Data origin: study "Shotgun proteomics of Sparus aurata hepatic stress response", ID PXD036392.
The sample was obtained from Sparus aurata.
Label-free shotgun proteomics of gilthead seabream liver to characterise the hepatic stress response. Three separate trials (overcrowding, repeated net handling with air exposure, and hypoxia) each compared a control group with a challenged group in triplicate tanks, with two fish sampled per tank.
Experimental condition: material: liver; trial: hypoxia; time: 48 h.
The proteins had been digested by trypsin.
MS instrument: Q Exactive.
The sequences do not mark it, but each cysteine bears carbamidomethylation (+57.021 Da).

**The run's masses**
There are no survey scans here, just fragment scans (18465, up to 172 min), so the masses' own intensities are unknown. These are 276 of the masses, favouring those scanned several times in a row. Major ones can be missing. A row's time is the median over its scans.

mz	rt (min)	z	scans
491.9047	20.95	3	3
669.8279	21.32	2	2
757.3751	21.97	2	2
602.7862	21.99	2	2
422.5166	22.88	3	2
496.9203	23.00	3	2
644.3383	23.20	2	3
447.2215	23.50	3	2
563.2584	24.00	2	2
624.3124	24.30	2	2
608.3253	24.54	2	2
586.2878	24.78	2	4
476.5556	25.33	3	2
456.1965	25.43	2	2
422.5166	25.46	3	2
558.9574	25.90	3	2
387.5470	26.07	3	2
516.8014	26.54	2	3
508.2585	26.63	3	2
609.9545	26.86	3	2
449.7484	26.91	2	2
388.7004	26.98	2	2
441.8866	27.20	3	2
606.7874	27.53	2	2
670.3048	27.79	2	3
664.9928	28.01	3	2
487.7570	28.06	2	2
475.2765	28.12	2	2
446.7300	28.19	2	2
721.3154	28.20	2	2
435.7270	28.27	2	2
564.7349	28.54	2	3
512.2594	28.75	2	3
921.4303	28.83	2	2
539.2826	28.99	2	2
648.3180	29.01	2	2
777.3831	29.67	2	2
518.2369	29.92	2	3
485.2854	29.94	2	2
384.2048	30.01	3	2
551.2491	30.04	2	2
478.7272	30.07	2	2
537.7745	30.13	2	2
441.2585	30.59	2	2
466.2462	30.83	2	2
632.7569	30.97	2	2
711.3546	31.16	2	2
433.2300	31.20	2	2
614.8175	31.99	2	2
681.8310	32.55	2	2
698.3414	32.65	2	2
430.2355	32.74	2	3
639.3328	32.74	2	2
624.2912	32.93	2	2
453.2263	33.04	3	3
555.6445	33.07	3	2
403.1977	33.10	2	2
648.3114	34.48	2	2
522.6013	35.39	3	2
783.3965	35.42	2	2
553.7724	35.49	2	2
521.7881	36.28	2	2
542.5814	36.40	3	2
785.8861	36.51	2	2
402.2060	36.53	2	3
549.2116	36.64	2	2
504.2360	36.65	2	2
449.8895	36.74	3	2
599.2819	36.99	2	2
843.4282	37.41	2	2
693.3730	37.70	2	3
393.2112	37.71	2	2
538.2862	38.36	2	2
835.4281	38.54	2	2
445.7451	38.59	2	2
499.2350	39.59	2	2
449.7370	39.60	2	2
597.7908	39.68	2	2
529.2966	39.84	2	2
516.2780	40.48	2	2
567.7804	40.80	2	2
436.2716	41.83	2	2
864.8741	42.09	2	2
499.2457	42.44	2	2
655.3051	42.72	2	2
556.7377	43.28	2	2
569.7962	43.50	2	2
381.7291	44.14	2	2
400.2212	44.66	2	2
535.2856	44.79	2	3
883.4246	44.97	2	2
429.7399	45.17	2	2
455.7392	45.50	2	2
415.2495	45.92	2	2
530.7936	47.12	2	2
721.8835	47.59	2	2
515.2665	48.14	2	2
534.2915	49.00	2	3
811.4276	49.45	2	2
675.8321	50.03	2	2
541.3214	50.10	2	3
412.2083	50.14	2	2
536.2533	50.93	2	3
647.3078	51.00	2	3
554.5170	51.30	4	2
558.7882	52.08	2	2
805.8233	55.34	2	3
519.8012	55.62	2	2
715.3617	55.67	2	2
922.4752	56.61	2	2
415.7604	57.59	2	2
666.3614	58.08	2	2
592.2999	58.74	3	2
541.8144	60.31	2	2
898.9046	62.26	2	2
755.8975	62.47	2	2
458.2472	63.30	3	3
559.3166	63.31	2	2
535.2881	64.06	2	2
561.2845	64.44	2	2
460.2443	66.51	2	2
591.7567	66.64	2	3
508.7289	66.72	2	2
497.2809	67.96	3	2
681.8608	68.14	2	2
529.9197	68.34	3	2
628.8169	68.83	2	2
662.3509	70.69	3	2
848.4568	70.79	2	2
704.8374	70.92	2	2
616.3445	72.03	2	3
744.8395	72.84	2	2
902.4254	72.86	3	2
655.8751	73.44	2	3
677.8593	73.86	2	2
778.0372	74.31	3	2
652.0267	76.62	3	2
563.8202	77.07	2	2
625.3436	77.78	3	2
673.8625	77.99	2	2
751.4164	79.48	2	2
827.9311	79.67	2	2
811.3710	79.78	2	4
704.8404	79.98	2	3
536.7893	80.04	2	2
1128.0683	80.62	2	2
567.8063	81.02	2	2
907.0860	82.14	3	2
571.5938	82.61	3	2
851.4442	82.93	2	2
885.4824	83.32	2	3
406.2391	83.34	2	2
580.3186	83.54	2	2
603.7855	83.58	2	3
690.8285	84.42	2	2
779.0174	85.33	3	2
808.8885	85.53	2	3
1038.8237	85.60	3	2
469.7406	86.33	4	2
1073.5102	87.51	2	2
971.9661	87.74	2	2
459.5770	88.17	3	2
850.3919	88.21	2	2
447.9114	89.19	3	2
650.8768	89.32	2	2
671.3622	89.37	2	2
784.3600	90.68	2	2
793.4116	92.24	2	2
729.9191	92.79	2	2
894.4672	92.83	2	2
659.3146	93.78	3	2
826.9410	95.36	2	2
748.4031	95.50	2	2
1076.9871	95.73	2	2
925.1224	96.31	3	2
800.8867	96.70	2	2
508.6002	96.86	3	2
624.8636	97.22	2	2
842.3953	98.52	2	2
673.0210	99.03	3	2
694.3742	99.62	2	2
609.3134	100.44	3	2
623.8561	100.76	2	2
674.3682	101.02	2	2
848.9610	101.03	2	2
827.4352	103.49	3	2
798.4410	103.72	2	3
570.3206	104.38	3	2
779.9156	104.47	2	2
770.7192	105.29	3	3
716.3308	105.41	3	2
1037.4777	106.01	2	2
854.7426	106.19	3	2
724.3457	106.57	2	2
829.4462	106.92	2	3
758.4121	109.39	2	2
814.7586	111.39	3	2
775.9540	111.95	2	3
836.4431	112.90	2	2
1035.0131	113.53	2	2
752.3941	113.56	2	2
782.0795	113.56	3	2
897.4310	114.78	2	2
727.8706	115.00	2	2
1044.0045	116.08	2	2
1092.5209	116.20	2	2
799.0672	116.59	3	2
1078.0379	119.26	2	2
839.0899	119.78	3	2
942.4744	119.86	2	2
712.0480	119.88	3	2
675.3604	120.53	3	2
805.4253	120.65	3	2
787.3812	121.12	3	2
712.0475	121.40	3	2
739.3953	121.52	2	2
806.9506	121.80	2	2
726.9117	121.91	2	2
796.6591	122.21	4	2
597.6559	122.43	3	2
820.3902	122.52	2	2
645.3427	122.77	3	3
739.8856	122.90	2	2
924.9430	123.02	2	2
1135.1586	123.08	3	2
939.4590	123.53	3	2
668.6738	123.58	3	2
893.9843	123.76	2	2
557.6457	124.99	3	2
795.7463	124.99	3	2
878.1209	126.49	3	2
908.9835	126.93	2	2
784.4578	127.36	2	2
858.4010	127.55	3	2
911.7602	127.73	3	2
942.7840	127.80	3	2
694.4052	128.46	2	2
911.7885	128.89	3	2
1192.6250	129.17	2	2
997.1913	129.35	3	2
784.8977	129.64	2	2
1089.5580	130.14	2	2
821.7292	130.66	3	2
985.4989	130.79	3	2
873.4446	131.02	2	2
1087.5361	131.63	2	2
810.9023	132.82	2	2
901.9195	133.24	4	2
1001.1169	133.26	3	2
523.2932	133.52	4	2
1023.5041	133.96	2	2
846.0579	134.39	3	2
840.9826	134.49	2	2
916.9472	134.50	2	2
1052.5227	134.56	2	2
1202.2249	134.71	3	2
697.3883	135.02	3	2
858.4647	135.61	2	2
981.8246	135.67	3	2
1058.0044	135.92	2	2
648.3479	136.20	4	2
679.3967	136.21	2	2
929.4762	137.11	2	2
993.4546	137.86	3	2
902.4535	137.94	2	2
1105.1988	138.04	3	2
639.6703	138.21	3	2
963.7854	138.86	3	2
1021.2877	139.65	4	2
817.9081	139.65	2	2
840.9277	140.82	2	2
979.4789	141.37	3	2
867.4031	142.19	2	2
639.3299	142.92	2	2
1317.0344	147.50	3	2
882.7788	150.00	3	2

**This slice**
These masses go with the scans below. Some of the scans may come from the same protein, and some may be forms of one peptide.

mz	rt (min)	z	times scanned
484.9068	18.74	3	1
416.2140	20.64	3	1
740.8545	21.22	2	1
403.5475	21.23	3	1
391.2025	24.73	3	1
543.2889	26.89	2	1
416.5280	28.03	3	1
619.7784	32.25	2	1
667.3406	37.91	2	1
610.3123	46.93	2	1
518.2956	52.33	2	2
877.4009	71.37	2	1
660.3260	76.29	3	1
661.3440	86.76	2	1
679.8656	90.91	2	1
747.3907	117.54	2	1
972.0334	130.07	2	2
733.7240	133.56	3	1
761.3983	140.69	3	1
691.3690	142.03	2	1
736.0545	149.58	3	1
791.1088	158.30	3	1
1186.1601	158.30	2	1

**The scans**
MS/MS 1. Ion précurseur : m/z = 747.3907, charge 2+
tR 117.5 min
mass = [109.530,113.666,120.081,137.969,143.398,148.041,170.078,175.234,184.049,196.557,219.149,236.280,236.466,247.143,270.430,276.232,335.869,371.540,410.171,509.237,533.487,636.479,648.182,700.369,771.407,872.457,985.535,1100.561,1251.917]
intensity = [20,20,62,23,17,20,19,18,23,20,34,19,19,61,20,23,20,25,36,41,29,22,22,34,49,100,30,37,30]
Potential peptides:
  VFFDITANGSPLGR [90%]
Source protein: Peptidyl-prolyl cis-trans isomerase (LOC115581389, A0A671TNN9)
Annotation:
F immonium: 120.081
a2: 219.149
b2: 247.143
FFD internal: 410.171
b4: 509.237
y7: 700.369
y8: 771.407
y9: 872.457
y10: 985.535
y11: 1100.561

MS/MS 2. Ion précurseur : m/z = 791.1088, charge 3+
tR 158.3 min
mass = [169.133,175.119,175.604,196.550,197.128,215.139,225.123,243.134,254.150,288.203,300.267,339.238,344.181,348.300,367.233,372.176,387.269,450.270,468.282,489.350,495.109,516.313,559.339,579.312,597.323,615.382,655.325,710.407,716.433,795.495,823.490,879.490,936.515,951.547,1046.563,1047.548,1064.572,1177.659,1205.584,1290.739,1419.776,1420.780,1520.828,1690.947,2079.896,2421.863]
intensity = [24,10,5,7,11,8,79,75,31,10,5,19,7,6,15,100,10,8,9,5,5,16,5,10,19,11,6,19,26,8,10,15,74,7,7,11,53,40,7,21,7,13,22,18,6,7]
Potential peptides:
  (ac)-SIEIPVGLTELLQGYTVEVLR [99%]
Source protein: cAMP-dependent protein kinase type II-alpha regulatory subunit (PRKAR2A, A0A671YT49)
Annotation:
PV-CO internal: 169.133
y1: 175.119
PV internal: 197.128
a2: 215.139
b2-H2O: 225.123
b2: 243.134
PVG internal: 254.150
y2: 288.203
a3: 344.181
IPVG internal: 367.233
b3: 372.176
y3: 387.269
PVGLT internal: 468.282
y4: 516.313
PVGLTE internal: 597.323
y5: 615.382
y6: 716.433
y7: 879.490
y8: 936.515
y9-H2O: 1046.563
y9-NH3: 1047.548
y9: 1064.572
y10: 1177.659
y11: 1290.739
y12: 1419.776
y13: 1520.828
y15: 1690.947

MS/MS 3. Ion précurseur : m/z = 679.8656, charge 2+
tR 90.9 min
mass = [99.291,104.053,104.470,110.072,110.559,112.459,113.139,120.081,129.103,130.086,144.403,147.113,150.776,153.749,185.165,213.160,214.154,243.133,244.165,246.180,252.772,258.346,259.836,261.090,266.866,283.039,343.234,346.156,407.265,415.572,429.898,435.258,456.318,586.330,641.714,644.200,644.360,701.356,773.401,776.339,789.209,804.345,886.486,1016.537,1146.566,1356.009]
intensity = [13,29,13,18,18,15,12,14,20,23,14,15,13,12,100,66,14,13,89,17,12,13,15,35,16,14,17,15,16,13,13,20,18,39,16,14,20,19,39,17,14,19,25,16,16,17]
Potential peptides:
  IVMELESDVVPK [99%]
Source protein: Peptidyl-prolyl cis-trans isomerase (LOC115581389, A0A671TNN9)
Annotation:
M immonium: 104.053
y1-H2O: 129.103
y1-NH3: 130.086
y1: 147.113
a2: 185.165
b2: 213.160
EL internal: 243.133
y2: 244.165
ME internal: 261.090
y3: 343.234
b5: 586.330
y6: 644.360
y7: 773.401
y8: 886.486
y10: 1146.566

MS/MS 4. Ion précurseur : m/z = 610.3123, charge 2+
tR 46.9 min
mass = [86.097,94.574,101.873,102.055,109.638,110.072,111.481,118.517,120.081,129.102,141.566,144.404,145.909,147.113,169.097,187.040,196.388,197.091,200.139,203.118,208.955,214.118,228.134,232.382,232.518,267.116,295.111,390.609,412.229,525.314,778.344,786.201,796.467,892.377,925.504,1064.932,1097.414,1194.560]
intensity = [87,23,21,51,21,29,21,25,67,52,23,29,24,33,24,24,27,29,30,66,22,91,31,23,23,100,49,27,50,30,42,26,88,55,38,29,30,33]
Potential peptides:
  M(ox)FEGLTLHQK [98%]
Source protein: Glutathione S-transferase rho (LOC115579343, A0A671U158)
Annotation:
L/I immonium: 86.097
E immonium: 102.055
H immonium: 110.072
F immonium: 120.081
y1-H2O: 129.102
y1: 147.113
a2: 267.116
b2: 295.111
y3: 412.229
y4: 525.314
y7: 796.467
y8: 925.504

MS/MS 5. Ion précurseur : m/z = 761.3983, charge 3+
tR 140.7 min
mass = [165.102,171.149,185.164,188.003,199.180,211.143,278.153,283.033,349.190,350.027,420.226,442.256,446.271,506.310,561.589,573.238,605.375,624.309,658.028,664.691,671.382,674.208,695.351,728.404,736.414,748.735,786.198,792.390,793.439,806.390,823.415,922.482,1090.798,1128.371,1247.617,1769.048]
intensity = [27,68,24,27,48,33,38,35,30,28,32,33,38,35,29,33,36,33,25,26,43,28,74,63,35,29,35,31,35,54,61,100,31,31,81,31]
Potential peptides:
  VVGLHVMGPNAGDIVQGFAAAMK [99%]
Source protein: Thioredoxin reductase 1, cytoplasmic (TXNRD1, A0A671WLF3)
Annotation:
a2: 171.149
y2: 278.153
y3: 349.190
y4: 420.226
b5: 506.310
b6: 605.375
b13++: 624.309
y7: 695.351
b7: 736.414
b8: 793.439
y8-NH3: 806.390
y8: 823.415
y9: 922.482
b13: 1247.617

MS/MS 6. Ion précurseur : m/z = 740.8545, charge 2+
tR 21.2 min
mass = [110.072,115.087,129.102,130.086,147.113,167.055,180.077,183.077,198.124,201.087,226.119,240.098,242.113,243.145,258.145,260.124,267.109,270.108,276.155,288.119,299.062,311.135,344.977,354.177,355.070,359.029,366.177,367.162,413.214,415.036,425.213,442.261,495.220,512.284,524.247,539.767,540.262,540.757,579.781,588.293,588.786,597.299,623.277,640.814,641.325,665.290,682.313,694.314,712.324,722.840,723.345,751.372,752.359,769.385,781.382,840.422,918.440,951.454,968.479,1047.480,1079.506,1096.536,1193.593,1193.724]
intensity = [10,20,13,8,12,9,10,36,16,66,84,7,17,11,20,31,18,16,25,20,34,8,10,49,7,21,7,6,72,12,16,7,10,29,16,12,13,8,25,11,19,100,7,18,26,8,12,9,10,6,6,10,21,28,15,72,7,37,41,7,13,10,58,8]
Potential peptides:
  (fo)-TASPQQAQEVHEK [90%]
Source protein: Triosephosphate isomerase (TPI1, A0A671Y7U2)
Annotation:
H immonium: 110.072
y1-H2O: 129.102
y1-NH3: 130.086
y1: 147.113
b2-H2O: 183.077
PQ-CO internal: 198.124
b2: 201.087
PQ internal: 226.119
y2-H2O: 258.145
a3: 260.124
HE internal: 267.109
b3-H2O: 270.108
y2: 276.155
b3: 288.119
PQQ internal: 354.177
EVH internal: 366.177
b4-H2O: 367.162
y3: 413.214
PQQA internal: 425.213
b5-H2O: 495.220
y4: 512.284
y9-H2O++: 539.767
y9-NH3++: 540.262
y10-H2O++: 588.293
y10-NH3++: 588.786
y10++: 597.299
b6-H2O: 623.277
y11++: 640.814
y5: 641.325
PQQAQE internal: 682.313
b7-H2O: 694.314
b7: 712.324
y6-H2O: 751.372
y6-NH3: 752.359
y6: 769.385
y7: 840.422
y8-NH3: 951.454
y8: 968.479
y9-NH3: 1079.506
y9: 1096.536
y10: 1193.593

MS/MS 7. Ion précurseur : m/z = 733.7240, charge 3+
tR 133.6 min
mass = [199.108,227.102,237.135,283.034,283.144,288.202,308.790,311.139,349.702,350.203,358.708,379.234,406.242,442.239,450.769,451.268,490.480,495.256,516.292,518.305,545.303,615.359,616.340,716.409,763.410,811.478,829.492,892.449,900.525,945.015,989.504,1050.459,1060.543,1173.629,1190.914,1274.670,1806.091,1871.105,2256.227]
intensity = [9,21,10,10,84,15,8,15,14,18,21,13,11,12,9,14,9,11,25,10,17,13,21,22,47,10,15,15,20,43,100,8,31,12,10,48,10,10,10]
Potential peptides:
  YFPPALHVTLAPEFAQELR [99%]
Source protein: Urocanate hydratase (UROC1, A0A671VXR9)
Annotation:
PE-CO internal: 199.108
PE internal: 227.102
HV internal: 237.135
a2: 283.144
y2: 288.202
b2: 311.139
PPAL internal: 379.234
LHVT internal: 451.268
y8++: 495.256
PPALH internal: 516.292
PALHV internal: 518.305
y4: 545.303
PPALHV internal: 615.359
y5: 616.340
y6: 763.410
y7: 892.449
y17++: 945.015
y8: 989.504
y9: 1060.543
y10: 1173.629
y11: 1274.670

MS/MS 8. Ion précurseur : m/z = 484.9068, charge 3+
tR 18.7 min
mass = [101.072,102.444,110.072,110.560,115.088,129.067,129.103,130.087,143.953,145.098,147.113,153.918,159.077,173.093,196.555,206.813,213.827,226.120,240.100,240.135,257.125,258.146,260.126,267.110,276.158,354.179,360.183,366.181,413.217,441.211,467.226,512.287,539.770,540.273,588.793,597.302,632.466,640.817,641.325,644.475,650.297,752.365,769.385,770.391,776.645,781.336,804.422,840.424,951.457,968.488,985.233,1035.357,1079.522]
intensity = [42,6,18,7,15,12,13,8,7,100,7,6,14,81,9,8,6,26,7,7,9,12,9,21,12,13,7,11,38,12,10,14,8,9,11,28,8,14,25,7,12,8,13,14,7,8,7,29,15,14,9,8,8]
Compared with scan 6, this peptide measures about 28.00 Da lighter. Shared peaks include that scan's y3, y4, y5, y6, y7, y8, y10++ and y11++. Shifted by that mass: scan 6's b2 to 173.093, b3 to 260.126.
Potential peptides:
  TASPQQAQEVHEK [99%]
Source protein: Triosephosphate isomerase (TPI1, A0A671Y7U2)
Annotation:
Q immonium: 101.072
H immonium: 110.072
y1-H2O: 129.103
y1-NH3: 130.087
a2: 145.098
y1: 147.113
AS internal: 159.077
b2: 173.093
PQ internal: 226.120
QQ internal: 257.125
y2-H2O: 258.146
b3: 260.126
HE internal: 267.110
y2: 276.158
PQQ internal: 354.179
EVH internal: 366.181
y3: 413.217
SPQQ internal: 441.211
b5-H2O: 467.226
y4: 512.287
y9-H2O++: 539.770
y9-H2O++ isotope: 540.273
y10-NH3++: 588.793
y10++: 597.302
y11++: 640.817
y5: 641.325
y6-NH3: 752.365
y6: 769.385
y7: 840.424
y8-NH3: 951.457
y8: 968.488
y9-NH3: 1079.522

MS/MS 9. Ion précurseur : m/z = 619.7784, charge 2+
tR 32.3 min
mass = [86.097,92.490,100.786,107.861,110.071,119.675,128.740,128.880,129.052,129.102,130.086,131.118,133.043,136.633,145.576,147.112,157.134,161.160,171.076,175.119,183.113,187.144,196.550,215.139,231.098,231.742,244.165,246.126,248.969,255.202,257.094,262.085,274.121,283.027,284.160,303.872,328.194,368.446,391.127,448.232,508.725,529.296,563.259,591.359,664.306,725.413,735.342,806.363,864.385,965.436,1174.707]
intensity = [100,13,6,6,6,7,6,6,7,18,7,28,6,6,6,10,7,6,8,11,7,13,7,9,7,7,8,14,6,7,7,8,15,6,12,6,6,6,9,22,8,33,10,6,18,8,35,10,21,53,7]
Potential peptides:
  ICTEATDCIR [99%]
Source protein: Urocanate hydratase (UROC1, A0A671VXR9)
Annotation:
L/I immonium: 86.097
C(cam) immonium: 133.043
y1: 175.119
TE internal: 231.098
a2: 246.126
CT internal: 262.085
b2: 274.121
CTE internal: 391.127
y3: 448.232
y4: 563.259
y5: 664.306
y6: 735.342
y7: 864.385
y8: 965.436

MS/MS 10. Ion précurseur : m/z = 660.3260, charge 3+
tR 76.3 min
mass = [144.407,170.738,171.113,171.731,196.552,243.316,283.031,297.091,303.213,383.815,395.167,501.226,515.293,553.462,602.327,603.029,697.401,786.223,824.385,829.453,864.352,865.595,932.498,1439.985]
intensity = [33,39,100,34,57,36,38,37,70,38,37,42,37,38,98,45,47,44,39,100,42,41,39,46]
Potential peptides:
  VAADGFMSSNGINISPDKR [90%]
Source protein: Paraoxonase (LOC115567495, A0A671TVX3)
Annotation:
b2: 171.113
y2: 303.213
y4: 515.293
y5: 602.327
y6-H2O: 697.401
y7: 829.453

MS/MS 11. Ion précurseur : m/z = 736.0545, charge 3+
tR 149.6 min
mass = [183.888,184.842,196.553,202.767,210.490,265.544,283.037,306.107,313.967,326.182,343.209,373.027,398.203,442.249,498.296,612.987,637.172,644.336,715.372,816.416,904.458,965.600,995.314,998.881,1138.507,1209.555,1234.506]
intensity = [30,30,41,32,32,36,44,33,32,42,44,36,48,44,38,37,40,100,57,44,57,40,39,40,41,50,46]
Potential peptides:
  SPNVVFASIVAAFSTATEAPAR [60%]
  something else [40%]
Source protein: Adenylate kinase 2, mitochondrial (AK2, A0A671XBJ9), if the peptide is right
Annotation:
y3-NH3: 326.182
y3: 343.209
b4: 398.203
b6: 644.336
b7: 715.372
y8: 816.416

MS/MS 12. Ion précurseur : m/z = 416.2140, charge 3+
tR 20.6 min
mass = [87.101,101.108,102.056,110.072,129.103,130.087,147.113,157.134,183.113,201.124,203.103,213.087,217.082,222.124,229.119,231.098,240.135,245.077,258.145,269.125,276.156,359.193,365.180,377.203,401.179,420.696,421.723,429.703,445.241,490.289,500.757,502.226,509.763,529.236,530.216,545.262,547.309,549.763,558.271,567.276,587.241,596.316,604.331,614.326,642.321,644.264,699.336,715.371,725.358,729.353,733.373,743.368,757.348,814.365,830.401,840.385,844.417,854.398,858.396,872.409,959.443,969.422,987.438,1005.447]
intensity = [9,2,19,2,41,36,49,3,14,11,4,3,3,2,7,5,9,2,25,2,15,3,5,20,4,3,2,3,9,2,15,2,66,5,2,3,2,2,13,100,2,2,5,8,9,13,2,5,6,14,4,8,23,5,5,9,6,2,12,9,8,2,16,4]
Potential peptides:
  LDEREGGITEK [99%]
Source protein: Triosephosphate isomerase (TPI1, A0A671Y7U2)
Annotation:
K immonium: 101.108
E immonium: 102.056
y1-H2O: 129.103
y1-NH3: 130.087
y1: 147.113
a2: 201.124
TE-CO internal: 203.103
TE-H2O internal: 213.087
DE-CO internal: 217.082
b2: 229.119
TE internal: 231.098
DE internal: 245.077
y2-H2O: 258.145
y2: 276.156
y3-H2O: 359.193
y3: 377.203
DER internal: 401.179
y8++: 445.241
y4: 490.289
y9-H2O++: 500.757
y9++: 509.763
y5: 547.309
y10-H2O++: 558.271
y10++: 567.276
y6: 604.331
a7: 729.353
y7: 733.373
b7: 757.348

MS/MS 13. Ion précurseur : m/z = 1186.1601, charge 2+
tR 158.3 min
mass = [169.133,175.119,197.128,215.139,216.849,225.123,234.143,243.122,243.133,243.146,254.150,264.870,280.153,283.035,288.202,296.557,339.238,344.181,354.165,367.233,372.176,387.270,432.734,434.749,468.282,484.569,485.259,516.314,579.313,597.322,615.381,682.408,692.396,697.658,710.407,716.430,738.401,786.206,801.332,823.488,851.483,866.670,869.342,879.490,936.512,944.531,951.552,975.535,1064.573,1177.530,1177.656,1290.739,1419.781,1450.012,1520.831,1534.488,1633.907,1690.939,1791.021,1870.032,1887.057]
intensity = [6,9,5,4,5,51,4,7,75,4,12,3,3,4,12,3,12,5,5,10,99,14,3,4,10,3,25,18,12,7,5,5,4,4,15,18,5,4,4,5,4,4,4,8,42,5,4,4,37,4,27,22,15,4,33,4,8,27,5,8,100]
The same neutral mass as scan 2, in a different charge state and at about the same time. Recurring here: that scan's y7, y8, y9, y10, y11, y12, y13 and y15.
Potential peptides:
  (ac)-SIEIPVGLTELLQGYTVEVLR [99%]
Source protein: cAMP-dependent protein kinase type II-alpha regulatory subunit (PRKAR2A, A0A671YT49)
Annotation:
PV-CO internal: 169.133
y1: 175.119
PV internal: 197.128
a2: 215.139
b2-H2O: 225.123
b2: 243.133
PVG internal: 254.150
y2: 288.202
a3: 344.181
b3-H2O: 354.165
IPVG internal: 367.233
b3: 372.176
y3: 387.270
PVGLT internal: 468.282
b4: 485.259
y4: 516.314
PVGLTE internal: 597.322
y5: 615.381
a7: 710.407
y6: 716.430
b7: 738.401
a8: 823.488
b8: 851.483
y7: 879.490
y8: 936.512
y9: 1064.573
y10: 1177.656
y11: 1290.739
y12: 1419.781
y13: 1520.831
y14: 1633.907
y15: 1690.939
y17-NH3: 1870.032
y17: 1887.057

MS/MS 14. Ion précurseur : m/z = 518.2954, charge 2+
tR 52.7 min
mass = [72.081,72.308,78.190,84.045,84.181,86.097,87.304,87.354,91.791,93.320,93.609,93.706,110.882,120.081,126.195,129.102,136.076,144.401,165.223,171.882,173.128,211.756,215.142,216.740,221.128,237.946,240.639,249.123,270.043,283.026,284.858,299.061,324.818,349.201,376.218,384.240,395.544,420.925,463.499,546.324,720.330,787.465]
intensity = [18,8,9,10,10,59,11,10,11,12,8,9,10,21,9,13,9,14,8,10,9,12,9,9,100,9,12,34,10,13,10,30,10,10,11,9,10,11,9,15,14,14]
Potential peptides:
  TFIQAVTQK [90%]
Source protein: Thymidine phosphorylase (TYMP, A0A671W9R7)
Annotation:
V immonium: 72.081
Q-NH3 immonium: 84.045
L/I immonium: 86.097
F immonium: 120.081
y1-H2O: 129.102
a2: 221.128
b2: 249.123
y3: 376.218
y5: 546.324
y7: 787.465

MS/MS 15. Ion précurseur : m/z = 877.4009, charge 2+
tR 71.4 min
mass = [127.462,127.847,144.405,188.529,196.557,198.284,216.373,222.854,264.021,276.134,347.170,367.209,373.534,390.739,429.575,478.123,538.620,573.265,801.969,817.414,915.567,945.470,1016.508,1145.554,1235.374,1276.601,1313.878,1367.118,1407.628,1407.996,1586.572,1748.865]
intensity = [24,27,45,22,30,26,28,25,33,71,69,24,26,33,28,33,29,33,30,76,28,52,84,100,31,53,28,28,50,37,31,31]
Potential peptides:
  FQAMMEAQGVANETAR [99%]
Source protein: Thymidine phosphorylase (TYMP, A0A671W9R7)
Annotation:
b2: 276.134
b3: 347.170
y5-NH3: 573.265
y8: 817.414
y9: 945.470
y10: 1016.508
y11: 1145.554
y12: 1276.601

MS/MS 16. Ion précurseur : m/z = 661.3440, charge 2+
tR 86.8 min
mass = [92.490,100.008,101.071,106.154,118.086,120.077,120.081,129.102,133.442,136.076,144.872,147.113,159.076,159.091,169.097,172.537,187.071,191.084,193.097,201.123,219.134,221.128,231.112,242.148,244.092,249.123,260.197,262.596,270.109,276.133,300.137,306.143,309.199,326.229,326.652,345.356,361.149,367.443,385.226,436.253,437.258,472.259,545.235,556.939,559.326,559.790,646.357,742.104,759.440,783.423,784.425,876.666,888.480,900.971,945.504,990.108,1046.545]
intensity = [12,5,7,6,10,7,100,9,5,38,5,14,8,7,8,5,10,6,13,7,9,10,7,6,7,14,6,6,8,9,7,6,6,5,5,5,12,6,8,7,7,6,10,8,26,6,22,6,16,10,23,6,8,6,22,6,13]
Potential peptides:
  GAFTGEISPAMIK [99%]
Source protein: Triosephosphate isomerase (TPI1, A0A671Y7U2)
Annotation:
a2: 101.071
F immonium: 120.081
y1-H2O: 129.102
y1: 147.113
y2: 260.197
b3: 276.133
PAM internal: 300.137
FTG internal: 306.143
b6-H2O: 545.235
y5: 559.326
y6: 646.357
y7: 759.440
y8: 888.480
y9: 945.504
y10: 1046.545

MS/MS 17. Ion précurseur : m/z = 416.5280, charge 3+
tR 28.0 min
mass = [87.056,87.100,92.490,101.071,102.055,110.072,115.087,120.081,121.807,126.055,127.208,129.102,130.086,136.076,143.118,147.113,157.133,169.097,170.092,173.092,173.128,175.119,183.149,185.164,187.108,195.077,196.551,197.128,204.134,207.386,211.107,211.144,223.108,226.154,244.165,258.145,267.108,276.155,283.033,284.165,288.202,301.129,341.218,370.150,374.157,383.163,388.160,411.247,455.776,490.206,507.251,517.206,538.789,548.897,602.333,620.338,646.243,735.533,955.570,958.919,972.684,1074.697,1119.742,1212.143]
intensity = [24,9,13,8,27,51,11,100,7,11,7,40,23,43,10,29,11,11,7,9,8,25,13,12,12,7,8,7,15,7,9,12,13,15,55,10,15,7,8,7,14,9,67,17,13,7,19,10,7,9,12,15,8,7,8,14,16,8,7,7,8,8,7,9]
Potential peptides:
  SYHEEFNPPK [99%]
Source protein: Adenylate kinase 2, mitochondrial (AK2, A0A671XBJ9)
Annotation:
N immonium: 87.056
E immonium: 102.055
H immonium: 110.072
F immonium: 120.081
y1-H2O: 129.102
y1-NH3: 130.086
Y immonium: 136.076
y1: 147.113
a2: 223.108
y2-H2O: 226.154
y2: 244.165
HE internal: 267.108
YH internal: 301.129
y3: 341.218
b3-H2O: 370.150
b3: 388.160
b4: 517.206
y5: 602.333
b5: 646.243

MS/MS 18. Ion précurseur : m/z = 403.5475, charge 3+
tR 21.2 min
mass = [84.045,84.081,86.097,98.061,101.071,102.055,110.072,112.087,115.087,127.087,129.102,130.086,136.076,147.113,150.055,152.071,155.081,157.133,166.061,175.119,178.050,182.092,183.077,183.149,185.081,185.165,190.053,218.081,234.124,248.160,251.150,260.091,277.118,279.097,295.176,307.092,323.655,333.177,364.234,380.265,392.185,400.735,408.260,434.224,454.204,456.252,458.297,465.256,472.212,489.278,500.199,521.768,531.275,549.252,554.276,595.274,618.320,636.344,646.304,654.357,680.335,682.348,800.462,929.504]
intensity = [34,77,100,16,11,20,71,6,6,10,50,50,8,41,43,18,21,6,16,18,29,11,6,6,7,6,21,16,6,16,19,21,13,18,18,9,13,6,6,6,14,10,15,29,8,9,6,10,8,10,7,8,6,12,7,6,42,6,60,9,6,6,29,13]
Potential peptides:
  QAIIHPDTGEK [99%]
Source protein: Sidoreflexin (SFXN5, A0A671W409)
Annotation:
E-H2O immonium: 84.045
K-NH3 immonium: 84.081
L/I immonium: 86.097
a1: 101.071
E immonium: 102.055
H immonium: 110.072
y1-H2O: 129.102
y1-NH3: 130.086
y1: 147.113
b2-H2O: 182.092
b2-NH3: 183.077
b3-H2O: 295.176
y6++: 323.655
y3: 333.177
IIH internal: 364.234
y7++: 392.185
b4-H2O: 408.260
y4: 434.224
PDTGE internal: 500.199
y5: 549.252
y6: 646.304

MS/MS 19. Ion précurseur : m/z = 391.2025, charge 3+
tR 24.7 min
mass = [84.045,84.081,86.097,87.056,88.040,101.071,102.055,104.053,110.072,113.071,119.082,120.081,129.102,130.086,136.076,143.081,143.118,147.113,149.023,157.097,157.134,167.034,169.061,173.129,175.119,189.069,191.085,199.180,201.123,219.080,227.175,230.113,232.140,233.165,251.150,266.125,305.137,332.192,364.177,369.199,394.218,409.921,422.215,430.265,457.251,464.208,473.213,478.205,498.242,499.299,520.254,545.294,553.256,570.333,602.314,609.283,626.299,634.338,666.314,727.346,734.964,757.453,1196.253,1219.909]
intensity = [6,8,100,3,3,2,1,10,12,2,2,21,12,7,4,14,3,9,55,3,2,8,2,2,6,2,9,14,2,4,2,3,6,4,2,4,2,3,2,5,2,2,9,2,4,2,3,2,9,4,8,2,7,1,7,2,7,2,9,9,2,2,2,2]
Potential peptides:
  LLSMTQEHGR [99%]
Source protein: D-serine dehydratase (zgc:162816, A0A671YLA9)
Annotation:
E-H2O immonium: 84.045
L/I immonium: 86.097
Q immonium: 101.071
E immonium: 102.055
M immonium: 104.053
H immonium: 110.072
LS-CO internal: 173.129
y1: 175.119
SM-CO internal: 191.085
a2: 199.180
LS internal: 201.123
SM internal: 219.080
b2: 227.175
TQ internal: 230.113
y2: 232.140
y5-NH3++: 305.137
y6++: 364.177
y3: 369.199
y8-H2O++: 464.208
y8++: 473.213
y4: 498.242
y5: 626.299
y6: 727.346

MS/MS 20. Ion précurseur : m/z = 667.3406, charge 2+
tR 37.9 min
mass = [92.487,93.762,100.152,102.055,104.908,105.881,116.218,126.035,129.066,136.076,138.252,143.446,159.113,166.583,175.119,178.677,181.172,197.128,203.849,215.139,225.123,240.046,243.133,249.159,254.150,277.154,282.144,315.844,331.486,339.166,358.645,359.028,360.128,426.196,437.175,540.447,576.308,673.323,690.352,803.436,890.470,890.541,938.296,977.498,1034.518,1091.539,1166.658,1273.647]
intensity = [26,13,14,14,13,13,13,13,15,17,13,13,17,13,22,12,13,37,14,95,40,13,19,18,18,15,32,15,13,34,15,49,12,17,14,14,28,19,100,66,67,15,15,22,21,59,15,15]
Potential peptides:
  ELGGSSLNTNSVR [99%]
Source protein: Thioredoxin reductase 1, cytoplasmic (TXNRD1, A0A671WLF3)
Annotation:
a1: 102.055
y1: 175.119
a2: 215.139
b2-H2O: 225.123
b2: 243.133
b3-H2O: 282.144
b4-H2O: 339.166
b5-H2O: 426.196
y5: 576.308
y6-NH3: 673.323
y6: 690.352
y7: 803.436
y8: 890.470
y9: 977.498
y10: 1034.518
y11: 1091.539

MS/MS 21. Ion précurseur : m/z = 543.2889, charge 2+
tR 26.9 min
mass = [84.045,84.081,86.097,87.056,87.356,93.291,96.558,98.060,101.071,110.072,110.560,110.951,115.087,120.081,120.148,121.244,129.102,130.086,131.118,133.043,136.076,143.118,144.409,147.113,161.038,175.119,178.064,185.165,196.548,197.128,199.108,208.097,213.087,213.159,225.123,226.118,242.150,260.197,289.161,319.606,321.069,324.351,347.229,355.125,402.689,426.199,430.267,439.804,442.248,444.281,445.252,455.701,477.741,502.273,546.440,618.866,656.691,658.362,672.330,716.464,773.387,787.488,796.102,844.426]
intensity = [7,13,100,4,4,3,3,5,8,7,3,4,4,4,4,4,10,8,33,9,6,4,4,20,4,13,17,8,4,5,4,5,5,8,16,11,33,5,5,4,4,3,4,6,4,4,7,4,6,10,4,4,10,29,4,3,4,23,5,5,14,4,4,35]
Potential peptides:
  LQADGVGGVNR [99%]
Source protein: Mitochondrial basic amino acids transporter (SLC25A29, A0A671TNL1)
Annotation:
Q-NH3 immonium: 84.045
L/I immonium: 86.097
N immonium: 87.056
Q immonium: 101.071
y1: 175.119
b2-NH3: 225.123
b2: 242.150
y2: 289.161
y4: 445.252
y10-H2O++: 477.741
y5: 502.273
y7: 658.362
y8: 773.387
y9: 844.426

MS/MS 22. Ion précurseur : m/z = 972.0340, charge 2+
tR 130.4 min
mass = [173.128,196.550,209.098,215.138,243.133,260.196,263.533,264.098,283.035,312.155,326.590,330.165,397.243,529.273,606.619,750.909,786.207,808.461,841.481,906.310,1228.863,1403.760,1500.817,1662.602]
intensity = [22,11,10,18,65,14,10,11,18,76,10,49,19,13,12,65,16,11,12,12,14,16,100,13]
Potential peptides:
  LESIPGFNINQSAAQILK [90%]
Source protein: Thymidine phosphorylase (TYMP, A0A671W9R7)
Annotation:
a2: 215.138
b2: 243.133
y2: 260.196
b3-H2O: 312.155
b3: 330.165
PGFNI internal: 529.273
y14++: 750.909
y8-NH3: 841.481
y13: 1403.760
y14: 1500.817

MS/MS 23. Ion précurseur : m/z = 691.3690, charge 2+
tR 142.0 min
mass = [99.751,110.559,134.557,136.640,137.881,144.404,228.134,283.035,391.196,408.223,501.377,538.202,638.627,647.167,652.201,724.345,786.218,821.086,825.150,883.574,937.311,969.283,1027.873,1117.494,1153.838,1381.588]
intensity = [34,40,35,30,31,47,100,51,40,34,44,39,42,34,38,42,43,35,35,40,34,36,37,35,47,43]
Potential peptides:
  LNLAFVANMFNK [90%]
Source protein: Plastin-3 (PLS3, A0A671X3I5)
Annotation:
b2: 228.134
y3-NH3: 391.196
y3: 408.223
y6: 724.345

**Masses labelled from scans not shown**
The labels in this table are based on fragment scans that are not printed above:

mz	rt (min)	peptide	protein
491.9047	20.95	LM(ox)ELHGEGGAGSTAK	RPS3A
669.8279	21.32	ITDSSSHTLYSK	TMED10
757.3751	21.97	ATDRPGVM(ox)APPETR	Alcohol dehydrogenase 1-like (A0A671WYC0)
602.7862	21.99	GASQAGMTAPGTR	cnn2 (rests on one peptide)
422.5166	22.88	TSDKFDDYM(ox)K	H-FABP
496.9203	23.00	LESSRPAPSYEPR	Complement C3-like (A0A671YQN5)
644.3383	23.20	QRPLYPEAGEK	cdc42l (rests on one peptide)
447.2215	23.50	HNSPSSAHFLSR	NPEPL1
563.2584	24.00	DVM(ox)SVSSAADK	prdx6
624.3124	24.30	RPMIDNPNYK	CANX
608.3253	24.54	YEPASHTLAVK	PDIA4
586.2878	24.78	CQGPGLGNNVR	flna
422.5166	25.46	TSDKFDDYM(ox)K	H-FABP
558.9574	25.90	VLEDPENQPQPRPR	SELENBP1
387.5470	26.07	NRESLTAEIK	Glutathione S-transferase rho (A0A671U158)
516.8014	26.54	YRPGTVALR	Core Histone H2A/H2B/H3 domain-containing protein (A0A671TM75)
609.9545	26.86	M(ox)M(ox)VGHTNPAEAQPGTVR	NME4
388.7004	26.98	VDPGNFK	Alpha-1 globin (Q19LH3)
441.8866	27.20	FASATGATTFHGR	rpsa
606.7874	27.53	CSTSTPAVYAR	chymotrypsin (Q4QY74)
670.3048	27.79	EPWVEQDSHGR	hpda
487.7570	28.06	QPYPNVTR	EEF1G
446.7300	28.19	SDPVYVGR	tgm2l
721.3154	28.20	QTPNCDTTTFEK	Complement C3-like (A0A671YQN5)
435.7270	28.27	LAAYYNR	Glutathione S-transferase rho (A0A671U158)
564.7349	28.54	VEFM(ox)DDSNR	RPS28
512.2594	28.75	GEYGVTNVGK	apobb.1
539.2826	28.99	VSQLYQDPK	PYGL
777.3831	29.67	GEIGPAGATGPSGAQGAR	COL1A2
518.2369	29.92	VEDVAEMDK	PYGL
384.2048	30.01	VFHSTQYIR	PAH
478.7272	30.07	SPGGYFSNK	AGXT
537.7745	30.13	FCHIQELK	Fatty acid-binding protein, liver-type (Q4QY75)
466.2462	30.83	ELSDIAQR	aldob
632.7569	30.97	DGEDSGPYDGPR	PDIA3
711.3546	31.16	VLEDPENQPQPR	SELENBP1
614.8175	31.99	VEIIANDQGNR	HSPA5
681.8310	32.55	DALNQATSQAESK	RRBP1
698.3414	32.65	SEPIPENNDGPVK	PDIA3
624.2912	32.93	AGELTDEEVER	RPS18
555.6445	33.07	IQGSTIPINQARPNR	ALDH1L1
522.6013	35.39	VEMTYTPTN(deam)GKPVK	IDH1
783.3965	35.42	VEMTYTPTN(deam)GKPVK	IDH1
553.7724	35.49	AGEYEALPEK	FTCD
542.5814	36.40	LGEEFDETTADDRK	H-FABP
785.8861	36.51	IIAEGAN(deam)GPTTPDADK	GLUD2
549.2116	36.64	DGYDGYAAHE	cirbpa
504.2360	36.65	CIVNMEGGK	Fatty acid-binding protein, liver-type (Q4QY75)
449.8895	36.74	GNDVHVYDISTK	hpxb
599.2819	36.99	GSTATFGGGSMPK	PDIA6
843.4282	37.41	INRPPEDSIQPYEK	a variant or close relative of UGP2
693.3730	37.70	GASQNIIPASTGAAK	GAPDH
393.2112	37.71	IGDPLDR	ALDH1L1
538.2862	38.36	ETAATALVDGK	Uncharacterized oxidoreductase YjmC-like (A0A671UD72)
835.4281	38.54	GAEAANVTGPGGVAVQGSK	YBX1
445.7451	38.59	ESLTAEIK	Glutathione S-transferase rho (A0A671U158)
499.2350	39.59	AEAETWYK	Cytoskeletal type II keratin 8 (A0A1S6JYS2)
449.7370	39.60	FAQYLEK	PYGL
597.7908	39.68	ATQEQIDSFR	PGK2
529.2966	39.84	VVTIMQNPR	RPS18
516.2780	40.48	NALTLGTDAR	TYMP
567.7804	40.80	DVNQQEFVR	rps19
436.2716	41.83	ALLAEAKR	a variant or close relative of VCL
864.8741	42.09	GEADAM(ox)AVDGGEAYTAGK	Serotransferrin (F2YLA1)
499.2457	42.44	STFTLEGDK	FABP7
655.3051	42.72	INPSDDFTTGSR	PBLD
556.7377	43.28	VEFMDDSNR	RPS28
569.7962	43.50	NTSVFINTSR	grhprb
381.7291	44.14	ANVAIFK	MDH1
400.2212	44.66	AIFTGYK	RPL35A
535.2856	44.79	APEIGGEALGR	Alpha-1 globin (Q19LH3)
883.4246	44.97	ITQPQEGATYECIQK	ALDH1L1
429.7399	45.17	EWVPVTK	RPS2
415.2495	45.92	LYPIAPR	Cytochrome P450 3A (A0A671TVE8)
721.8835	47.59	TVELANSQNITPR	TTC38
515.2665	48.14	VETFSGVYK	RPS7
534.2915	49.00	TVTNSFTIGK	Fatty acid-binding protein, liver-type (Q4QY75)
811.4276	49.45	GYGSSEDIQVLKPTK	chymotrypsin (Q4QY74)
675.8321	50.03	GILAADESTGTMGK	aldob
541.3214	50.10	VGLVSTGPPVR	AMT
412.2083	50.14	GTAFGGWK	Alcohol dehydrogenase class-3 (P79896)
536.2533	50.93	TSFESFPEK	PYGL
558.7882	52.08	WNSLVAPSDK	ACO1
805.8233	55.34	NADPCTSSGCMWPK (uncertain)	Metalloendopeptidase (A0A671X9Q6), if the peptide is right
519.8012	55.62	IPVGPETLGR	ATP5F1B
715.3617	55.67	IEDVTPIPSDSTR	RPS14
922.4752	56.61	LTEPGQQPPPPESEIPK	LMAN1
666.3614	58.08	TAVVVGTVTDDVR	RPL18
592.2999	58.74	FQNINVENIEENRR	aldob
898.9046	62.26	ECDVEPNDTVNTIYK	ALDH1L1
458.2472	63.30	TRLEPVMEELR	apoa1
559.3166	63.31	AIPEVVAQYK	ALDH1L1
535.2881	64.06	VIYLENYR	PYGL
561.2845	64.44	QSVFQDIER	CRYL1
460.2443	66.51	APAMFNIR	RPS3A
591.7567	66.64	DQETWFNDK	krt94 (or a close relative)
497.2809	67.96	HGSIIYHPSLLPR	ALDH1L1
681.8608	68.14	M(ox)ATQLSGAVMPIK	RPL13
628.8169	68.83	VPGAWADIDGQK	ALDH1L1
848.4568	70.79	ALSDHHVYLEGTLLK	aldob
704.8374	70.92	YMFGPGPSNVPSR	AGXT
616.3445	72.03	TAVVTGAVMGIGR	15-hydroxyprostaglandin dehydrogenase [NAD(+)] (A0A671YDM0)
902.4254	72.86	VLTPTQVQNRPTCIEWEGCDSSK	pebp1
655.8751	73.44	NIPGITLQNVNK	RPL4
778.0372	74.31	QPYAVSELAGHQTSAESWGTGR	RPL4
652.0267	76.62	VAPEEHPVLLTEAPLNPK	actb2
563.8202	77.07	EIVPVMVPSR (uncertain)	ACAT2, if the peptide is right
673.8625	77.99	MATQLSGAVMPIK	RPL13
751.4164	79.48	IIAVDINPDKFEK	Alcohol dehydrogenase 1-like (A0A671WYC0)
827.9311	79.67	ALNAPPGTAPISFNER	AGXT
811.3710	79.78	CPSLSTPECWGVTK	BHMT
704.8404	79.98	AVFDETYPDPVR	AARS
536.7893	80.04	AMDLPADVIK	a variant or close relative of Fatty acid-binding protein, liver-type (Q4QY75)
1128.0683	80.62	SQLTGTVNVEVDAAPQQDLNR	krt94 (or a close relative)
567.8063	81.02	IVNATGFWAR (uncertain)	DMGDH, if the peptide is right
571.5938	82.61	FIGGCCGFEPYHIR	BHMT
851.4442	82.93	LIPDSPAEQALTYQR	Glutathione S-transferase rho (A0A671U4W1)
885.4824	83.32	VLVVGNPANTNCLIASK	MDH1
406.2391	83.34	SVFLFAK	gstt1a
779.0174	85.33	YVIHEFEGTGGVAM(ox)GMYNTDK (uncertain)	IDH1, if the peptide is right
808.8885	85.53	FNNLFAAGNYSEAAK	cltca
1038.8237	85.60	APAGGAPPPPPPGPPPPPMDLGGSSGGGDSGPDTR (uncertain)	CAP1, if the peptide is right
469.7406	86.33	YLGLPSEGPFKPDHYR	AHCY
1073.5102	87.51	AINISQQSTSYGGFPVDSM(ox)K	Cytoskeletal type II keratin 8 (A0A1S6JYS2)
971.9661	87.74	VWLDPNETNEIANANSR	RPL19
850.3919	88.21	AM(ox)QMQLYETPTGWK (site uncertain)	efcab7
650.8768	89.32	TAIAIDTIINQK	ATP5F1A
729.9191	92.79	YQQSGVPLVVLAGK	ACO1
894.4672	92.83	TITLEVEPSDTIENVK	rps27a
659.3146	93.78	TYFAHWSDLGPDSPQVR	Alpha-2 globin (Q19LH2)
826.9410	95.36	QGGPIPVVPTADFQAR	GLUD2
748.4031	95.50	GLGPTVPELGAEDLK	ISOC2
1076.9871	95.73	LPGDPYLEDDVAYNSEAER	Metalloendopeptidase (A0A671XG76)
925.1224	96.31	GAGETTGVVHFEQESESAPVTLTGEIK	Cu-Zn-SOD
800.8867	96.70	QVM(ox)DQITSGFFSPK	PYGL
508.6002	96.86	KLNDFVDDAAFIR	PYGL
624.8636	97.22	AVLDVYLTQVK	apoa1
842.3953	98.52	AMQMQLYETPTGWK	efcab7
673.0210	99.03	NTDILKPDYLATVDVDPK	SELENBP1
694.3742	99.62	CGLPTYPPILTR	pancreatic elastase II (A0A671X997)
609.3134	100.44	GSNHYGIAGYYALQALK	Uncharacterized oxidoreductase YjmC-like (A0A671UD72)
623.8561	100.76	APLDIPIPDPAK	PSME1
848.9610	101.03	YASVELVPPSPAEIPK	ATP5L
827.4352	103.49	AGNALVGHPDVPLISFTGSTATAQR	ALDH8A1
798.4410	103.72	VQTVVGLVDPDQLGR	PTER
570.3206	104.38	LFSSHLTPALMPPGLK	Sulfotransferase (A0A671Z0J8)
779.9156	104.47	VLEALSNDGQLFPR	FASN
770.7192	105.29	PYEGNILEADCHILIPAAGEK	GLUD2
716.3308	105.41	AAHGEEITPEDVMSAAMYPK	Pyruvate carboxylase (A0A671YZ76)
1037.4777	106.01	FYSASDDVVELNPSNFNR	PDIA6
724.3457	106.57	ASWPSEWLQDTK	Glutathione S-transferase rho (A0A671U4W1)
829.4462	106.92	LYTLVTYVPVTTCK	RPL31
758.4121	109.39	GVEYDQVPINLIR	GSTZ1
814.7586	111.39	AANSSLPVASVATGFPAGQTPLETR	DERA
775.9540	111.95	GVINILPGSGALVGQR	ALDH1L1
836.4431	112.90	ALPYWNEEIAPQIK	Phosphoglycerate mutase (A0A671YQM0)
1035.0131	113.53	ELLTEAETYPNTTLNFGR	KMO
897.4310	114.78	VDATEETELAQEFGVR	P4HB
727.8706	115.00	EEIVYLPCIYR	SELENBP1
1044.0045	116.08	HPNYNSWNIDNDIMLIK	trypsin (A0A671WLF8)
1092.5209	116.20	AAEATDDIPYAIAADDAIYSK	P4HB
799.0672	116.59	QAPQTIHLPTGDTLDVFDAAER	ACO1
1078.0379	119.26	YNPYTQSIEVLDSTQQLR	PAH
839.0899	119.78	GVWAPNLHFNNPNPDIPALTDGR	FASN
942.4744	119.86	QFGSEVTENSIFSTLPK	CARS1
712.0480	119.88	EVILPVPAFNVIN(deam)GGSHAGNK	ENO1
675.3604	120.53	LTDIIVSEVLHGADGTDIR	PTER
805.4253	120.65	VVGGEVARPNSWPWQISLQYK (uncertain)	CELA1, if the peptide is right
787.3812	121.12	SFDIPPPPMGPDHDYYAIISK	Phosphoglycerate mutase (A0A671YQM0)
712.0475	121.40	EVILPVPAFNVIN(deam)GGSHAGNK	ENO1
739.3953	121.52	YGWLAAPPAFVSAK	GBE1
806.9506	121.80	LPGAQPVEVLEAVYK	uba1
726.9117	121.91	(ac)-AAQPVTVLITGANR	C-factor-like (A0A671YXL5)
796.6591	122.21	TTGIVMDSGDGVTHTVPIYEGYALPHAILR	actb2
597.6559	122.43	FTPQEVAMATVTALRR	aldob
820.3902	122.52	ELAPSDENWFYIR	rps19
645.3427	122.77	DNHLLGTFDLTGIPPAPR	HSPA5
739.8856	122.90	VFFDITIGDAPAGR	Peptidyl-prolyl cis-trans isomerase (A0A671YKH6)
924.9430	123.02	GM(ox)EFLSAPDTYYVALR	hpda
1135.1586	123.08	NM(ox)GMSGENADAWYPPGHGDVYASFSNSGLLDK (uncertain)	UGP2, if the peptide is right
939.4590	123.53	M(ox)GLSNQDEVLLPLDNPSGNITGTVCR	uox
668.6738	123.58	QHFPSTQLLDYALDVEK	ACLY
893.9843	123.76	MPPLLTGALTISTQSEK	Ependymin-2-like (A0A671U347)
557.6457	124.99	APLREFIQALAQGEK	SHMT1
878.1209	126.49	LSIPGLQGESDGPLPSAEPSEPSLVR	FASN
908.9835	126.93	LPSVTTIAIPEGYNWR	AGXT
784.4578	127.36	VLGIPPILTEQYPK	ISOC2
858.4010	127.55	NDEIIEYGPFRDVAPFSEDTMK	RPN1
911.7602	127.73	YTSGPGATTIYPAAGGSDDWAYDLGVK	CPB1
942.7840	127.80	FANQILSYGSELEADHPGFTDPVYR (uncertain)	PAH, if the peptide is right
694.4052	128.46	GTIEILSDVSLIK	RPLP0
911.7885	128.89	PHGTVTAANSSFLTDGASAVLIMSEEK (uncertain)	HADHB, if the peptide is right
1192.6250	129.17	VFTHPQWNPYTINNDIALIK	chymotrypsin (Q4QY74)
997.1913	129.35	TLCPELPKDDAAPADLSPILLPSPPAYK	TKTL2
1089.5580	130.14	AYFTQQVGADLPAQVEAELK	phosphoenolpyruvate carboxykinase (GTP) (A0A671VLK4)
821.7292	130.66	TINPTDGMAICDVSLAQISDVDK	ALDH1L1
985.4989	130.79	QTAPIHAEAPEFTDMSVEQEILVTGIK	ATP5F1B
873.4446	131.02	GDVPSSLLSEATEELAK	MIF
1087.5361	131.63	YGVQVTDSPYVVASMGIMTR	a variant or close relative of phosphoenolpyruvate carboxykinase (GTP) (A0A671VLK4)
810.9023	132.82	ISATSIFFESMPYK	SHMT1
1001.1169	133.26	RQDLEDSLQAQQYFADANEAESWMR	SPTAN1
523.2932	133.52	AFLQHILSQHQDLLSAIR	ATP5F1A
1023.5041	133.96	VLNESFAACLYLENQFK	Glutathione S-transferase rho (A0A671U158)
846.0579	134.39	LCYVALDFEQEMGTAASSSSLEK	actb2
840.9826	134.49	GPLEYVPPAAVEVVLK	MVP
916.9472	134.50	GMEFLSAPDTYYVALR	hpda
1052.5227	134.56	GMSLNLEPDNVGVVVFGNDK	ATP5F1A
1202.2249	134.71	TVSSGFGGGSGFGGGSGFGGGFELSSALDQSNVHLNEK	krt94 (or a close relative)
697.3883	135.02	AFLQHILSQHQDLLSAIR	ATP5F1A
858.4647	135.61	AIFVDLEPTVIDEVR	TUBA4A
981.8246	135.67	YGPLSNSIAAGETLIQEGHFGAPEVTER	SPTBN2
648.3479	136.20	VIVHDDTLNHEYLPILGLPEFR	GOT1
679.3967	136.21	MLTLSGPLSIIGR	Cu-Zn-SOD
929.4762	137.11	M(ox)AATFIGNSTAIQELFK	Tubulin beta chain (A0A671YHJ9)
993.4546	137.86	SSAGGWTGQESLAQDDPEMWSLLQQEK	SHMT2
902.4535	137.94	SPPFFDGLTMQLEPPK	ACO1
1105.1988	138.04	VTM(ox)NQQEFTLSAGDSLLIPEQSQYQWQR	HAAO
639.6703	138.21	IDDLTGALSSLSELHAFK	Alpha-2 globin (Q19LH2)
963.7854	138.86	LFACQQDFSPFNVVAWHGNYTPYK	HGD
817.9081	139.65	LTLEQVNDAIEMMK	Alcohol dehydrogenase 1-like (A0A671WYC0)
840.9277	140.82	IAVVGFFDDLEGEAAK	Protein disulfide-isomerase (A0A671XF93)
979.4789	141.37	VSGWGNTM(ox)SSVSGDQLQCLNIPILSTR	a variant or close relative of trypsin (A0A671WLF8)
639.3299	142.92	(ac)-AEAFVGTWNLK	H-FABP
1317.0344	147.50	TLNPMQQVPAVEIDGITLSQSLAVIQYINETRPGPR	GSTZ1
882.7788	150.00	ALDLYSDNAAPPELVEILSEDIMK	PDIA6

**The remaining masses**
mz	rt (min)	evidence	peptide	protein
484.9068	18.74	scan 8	TASPQQAQEVHEK	TPI1
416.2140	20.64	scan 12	LDEREGGITEK	TPI1
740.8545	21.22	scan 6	(fo)-TASPQQAQEVHEK	TPI1
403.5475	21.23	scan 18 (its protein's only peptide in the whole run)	QAIIHPDTGEK	SFXN5 (rests on one peptide)
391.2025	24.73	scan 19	LLSMTQEHGR	D-serine dehydratase (A0A671YLA9)
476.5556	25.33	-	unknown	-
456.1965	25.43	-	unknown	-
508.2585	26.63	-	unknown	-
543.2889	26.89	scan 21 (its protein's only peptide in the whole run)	LQADGVGGVNR	SLC25A29 (rests on one peptide)
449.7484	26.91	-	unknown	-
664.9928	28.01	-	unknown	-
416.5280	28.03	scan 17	SYHEEFNPPK	AK2
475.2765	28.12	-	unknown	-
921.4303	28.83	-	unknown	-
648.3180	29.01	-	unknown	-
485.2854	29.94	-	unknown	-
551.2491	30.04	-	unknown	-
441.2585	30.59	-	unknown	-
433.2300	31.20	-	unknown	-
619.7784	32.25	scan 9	ICTEATDCIR	UROC1
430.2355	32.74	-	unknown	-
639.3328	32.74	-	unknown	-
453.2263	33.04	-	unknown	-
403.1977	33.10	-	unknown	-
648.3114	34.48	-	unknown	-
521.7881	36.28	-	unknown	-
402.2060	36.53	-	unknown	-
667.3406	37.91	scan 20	ELGGSSLNTNSVR	TXNRD1
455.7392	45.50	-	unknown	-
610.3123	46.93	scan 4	M(ox)FEGLTLHQK	Glutathione S-transferase rho (A0A671U158)
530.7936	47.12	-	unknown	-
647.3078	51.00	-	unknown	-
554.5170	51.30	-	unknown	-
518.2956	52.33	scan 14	TFIQAVTQK	TYMP
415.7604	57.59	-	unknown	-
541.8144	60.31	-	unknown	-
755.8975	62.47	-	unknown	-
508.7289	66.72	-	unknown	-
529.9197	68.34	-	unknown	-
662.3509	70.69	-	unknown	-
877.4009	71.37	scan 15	FQAMMEAQGVANETAR	TYMP
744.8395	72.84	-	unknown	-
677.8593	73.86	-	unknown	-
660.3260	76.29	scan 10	VAADGFMSSNGINISPDKR	Paraoxonase (A0A671TVX3)
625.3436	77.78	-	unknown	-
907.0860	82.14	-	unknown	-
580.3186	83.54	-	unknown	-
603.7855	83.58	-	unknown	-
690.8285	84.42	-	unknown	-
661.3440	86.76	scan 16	GAFTGEISPAMIK	TPI1
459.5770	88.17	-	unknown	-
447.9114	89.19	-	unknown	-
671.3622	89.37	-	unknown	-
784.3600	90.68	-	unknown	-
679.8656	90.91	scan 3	IVMELESDVVPK	Peptidyl-prolyl cis-trans isomerase (A0A671TNN9)
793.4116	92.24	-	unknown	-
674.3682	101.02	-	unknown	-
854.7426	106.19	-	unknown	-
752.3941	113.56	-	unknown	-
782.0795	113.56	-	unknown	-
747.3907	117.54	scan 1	VFFDITANGSPLGR	Peptidyl-prolyl cis-trans isomerase (A0A671TNN9)
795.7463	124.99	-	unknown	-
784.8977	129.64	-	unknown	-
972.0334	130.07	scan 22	LESIPGFNINQSAAQILK	TYMP
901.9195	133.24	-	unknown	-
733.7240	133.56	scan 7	YFPPALHVTLAPEFAQELR	UROC1
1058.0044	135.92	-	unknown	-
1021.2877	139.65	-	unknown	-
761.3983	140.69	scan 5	VVGLHVMGPNAGDIVQGFAAAMK	TXNRD1
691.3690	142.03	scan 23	LNLAFVANMFNK	PLS3
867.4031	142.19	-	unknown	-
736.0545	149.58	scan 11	SPNVVFASIVAAFSTATEAPAR (uncertain)	AK2, if the peptide is right
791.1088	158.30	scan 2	(ac)-SIEIPVGLTELLQGYTVEVLR	PRKAR2A
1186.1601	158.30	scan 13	(ac)-SIEIPVGLTELLQGYTVEVLR	PRKAR2A

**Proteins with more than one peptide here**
- Scans 1 and 3: 2 peptides of Peptidyl-prolyl cis-trans isomerase (LOC115581389, A0A671TNN9). These scans cover residues 6-31 of its 164 residues.
- Scans 5 and 20: 2 peptides of Thioredoxin reductase 1, cytoplasmic (TXNRD1, A0A671WLF3). These scans cover residues 55-67 and 450-472 of its 513 residues.
- Scans 6, 8, 12 and 16: 3 peptides of Triosephosphate isomerase (TPI1, A0A671Y7U2). These scans cover residues 62-74, 121-131 and 165-177 of its 238 residues.
- Scans 7 and 9: 2 peptides of Urocanate hydratase (UROC1, A0A671VXR9). These scans cover residues 51-69 and 491-500 of its 691 residues.
- Scans 14, 15 and 22: 3 peptides of Thymidine phosphorylase (TYMP, A0A671W9R7). These scans cover residues 58-66, 182-199 and 367-382 of its 505 residues.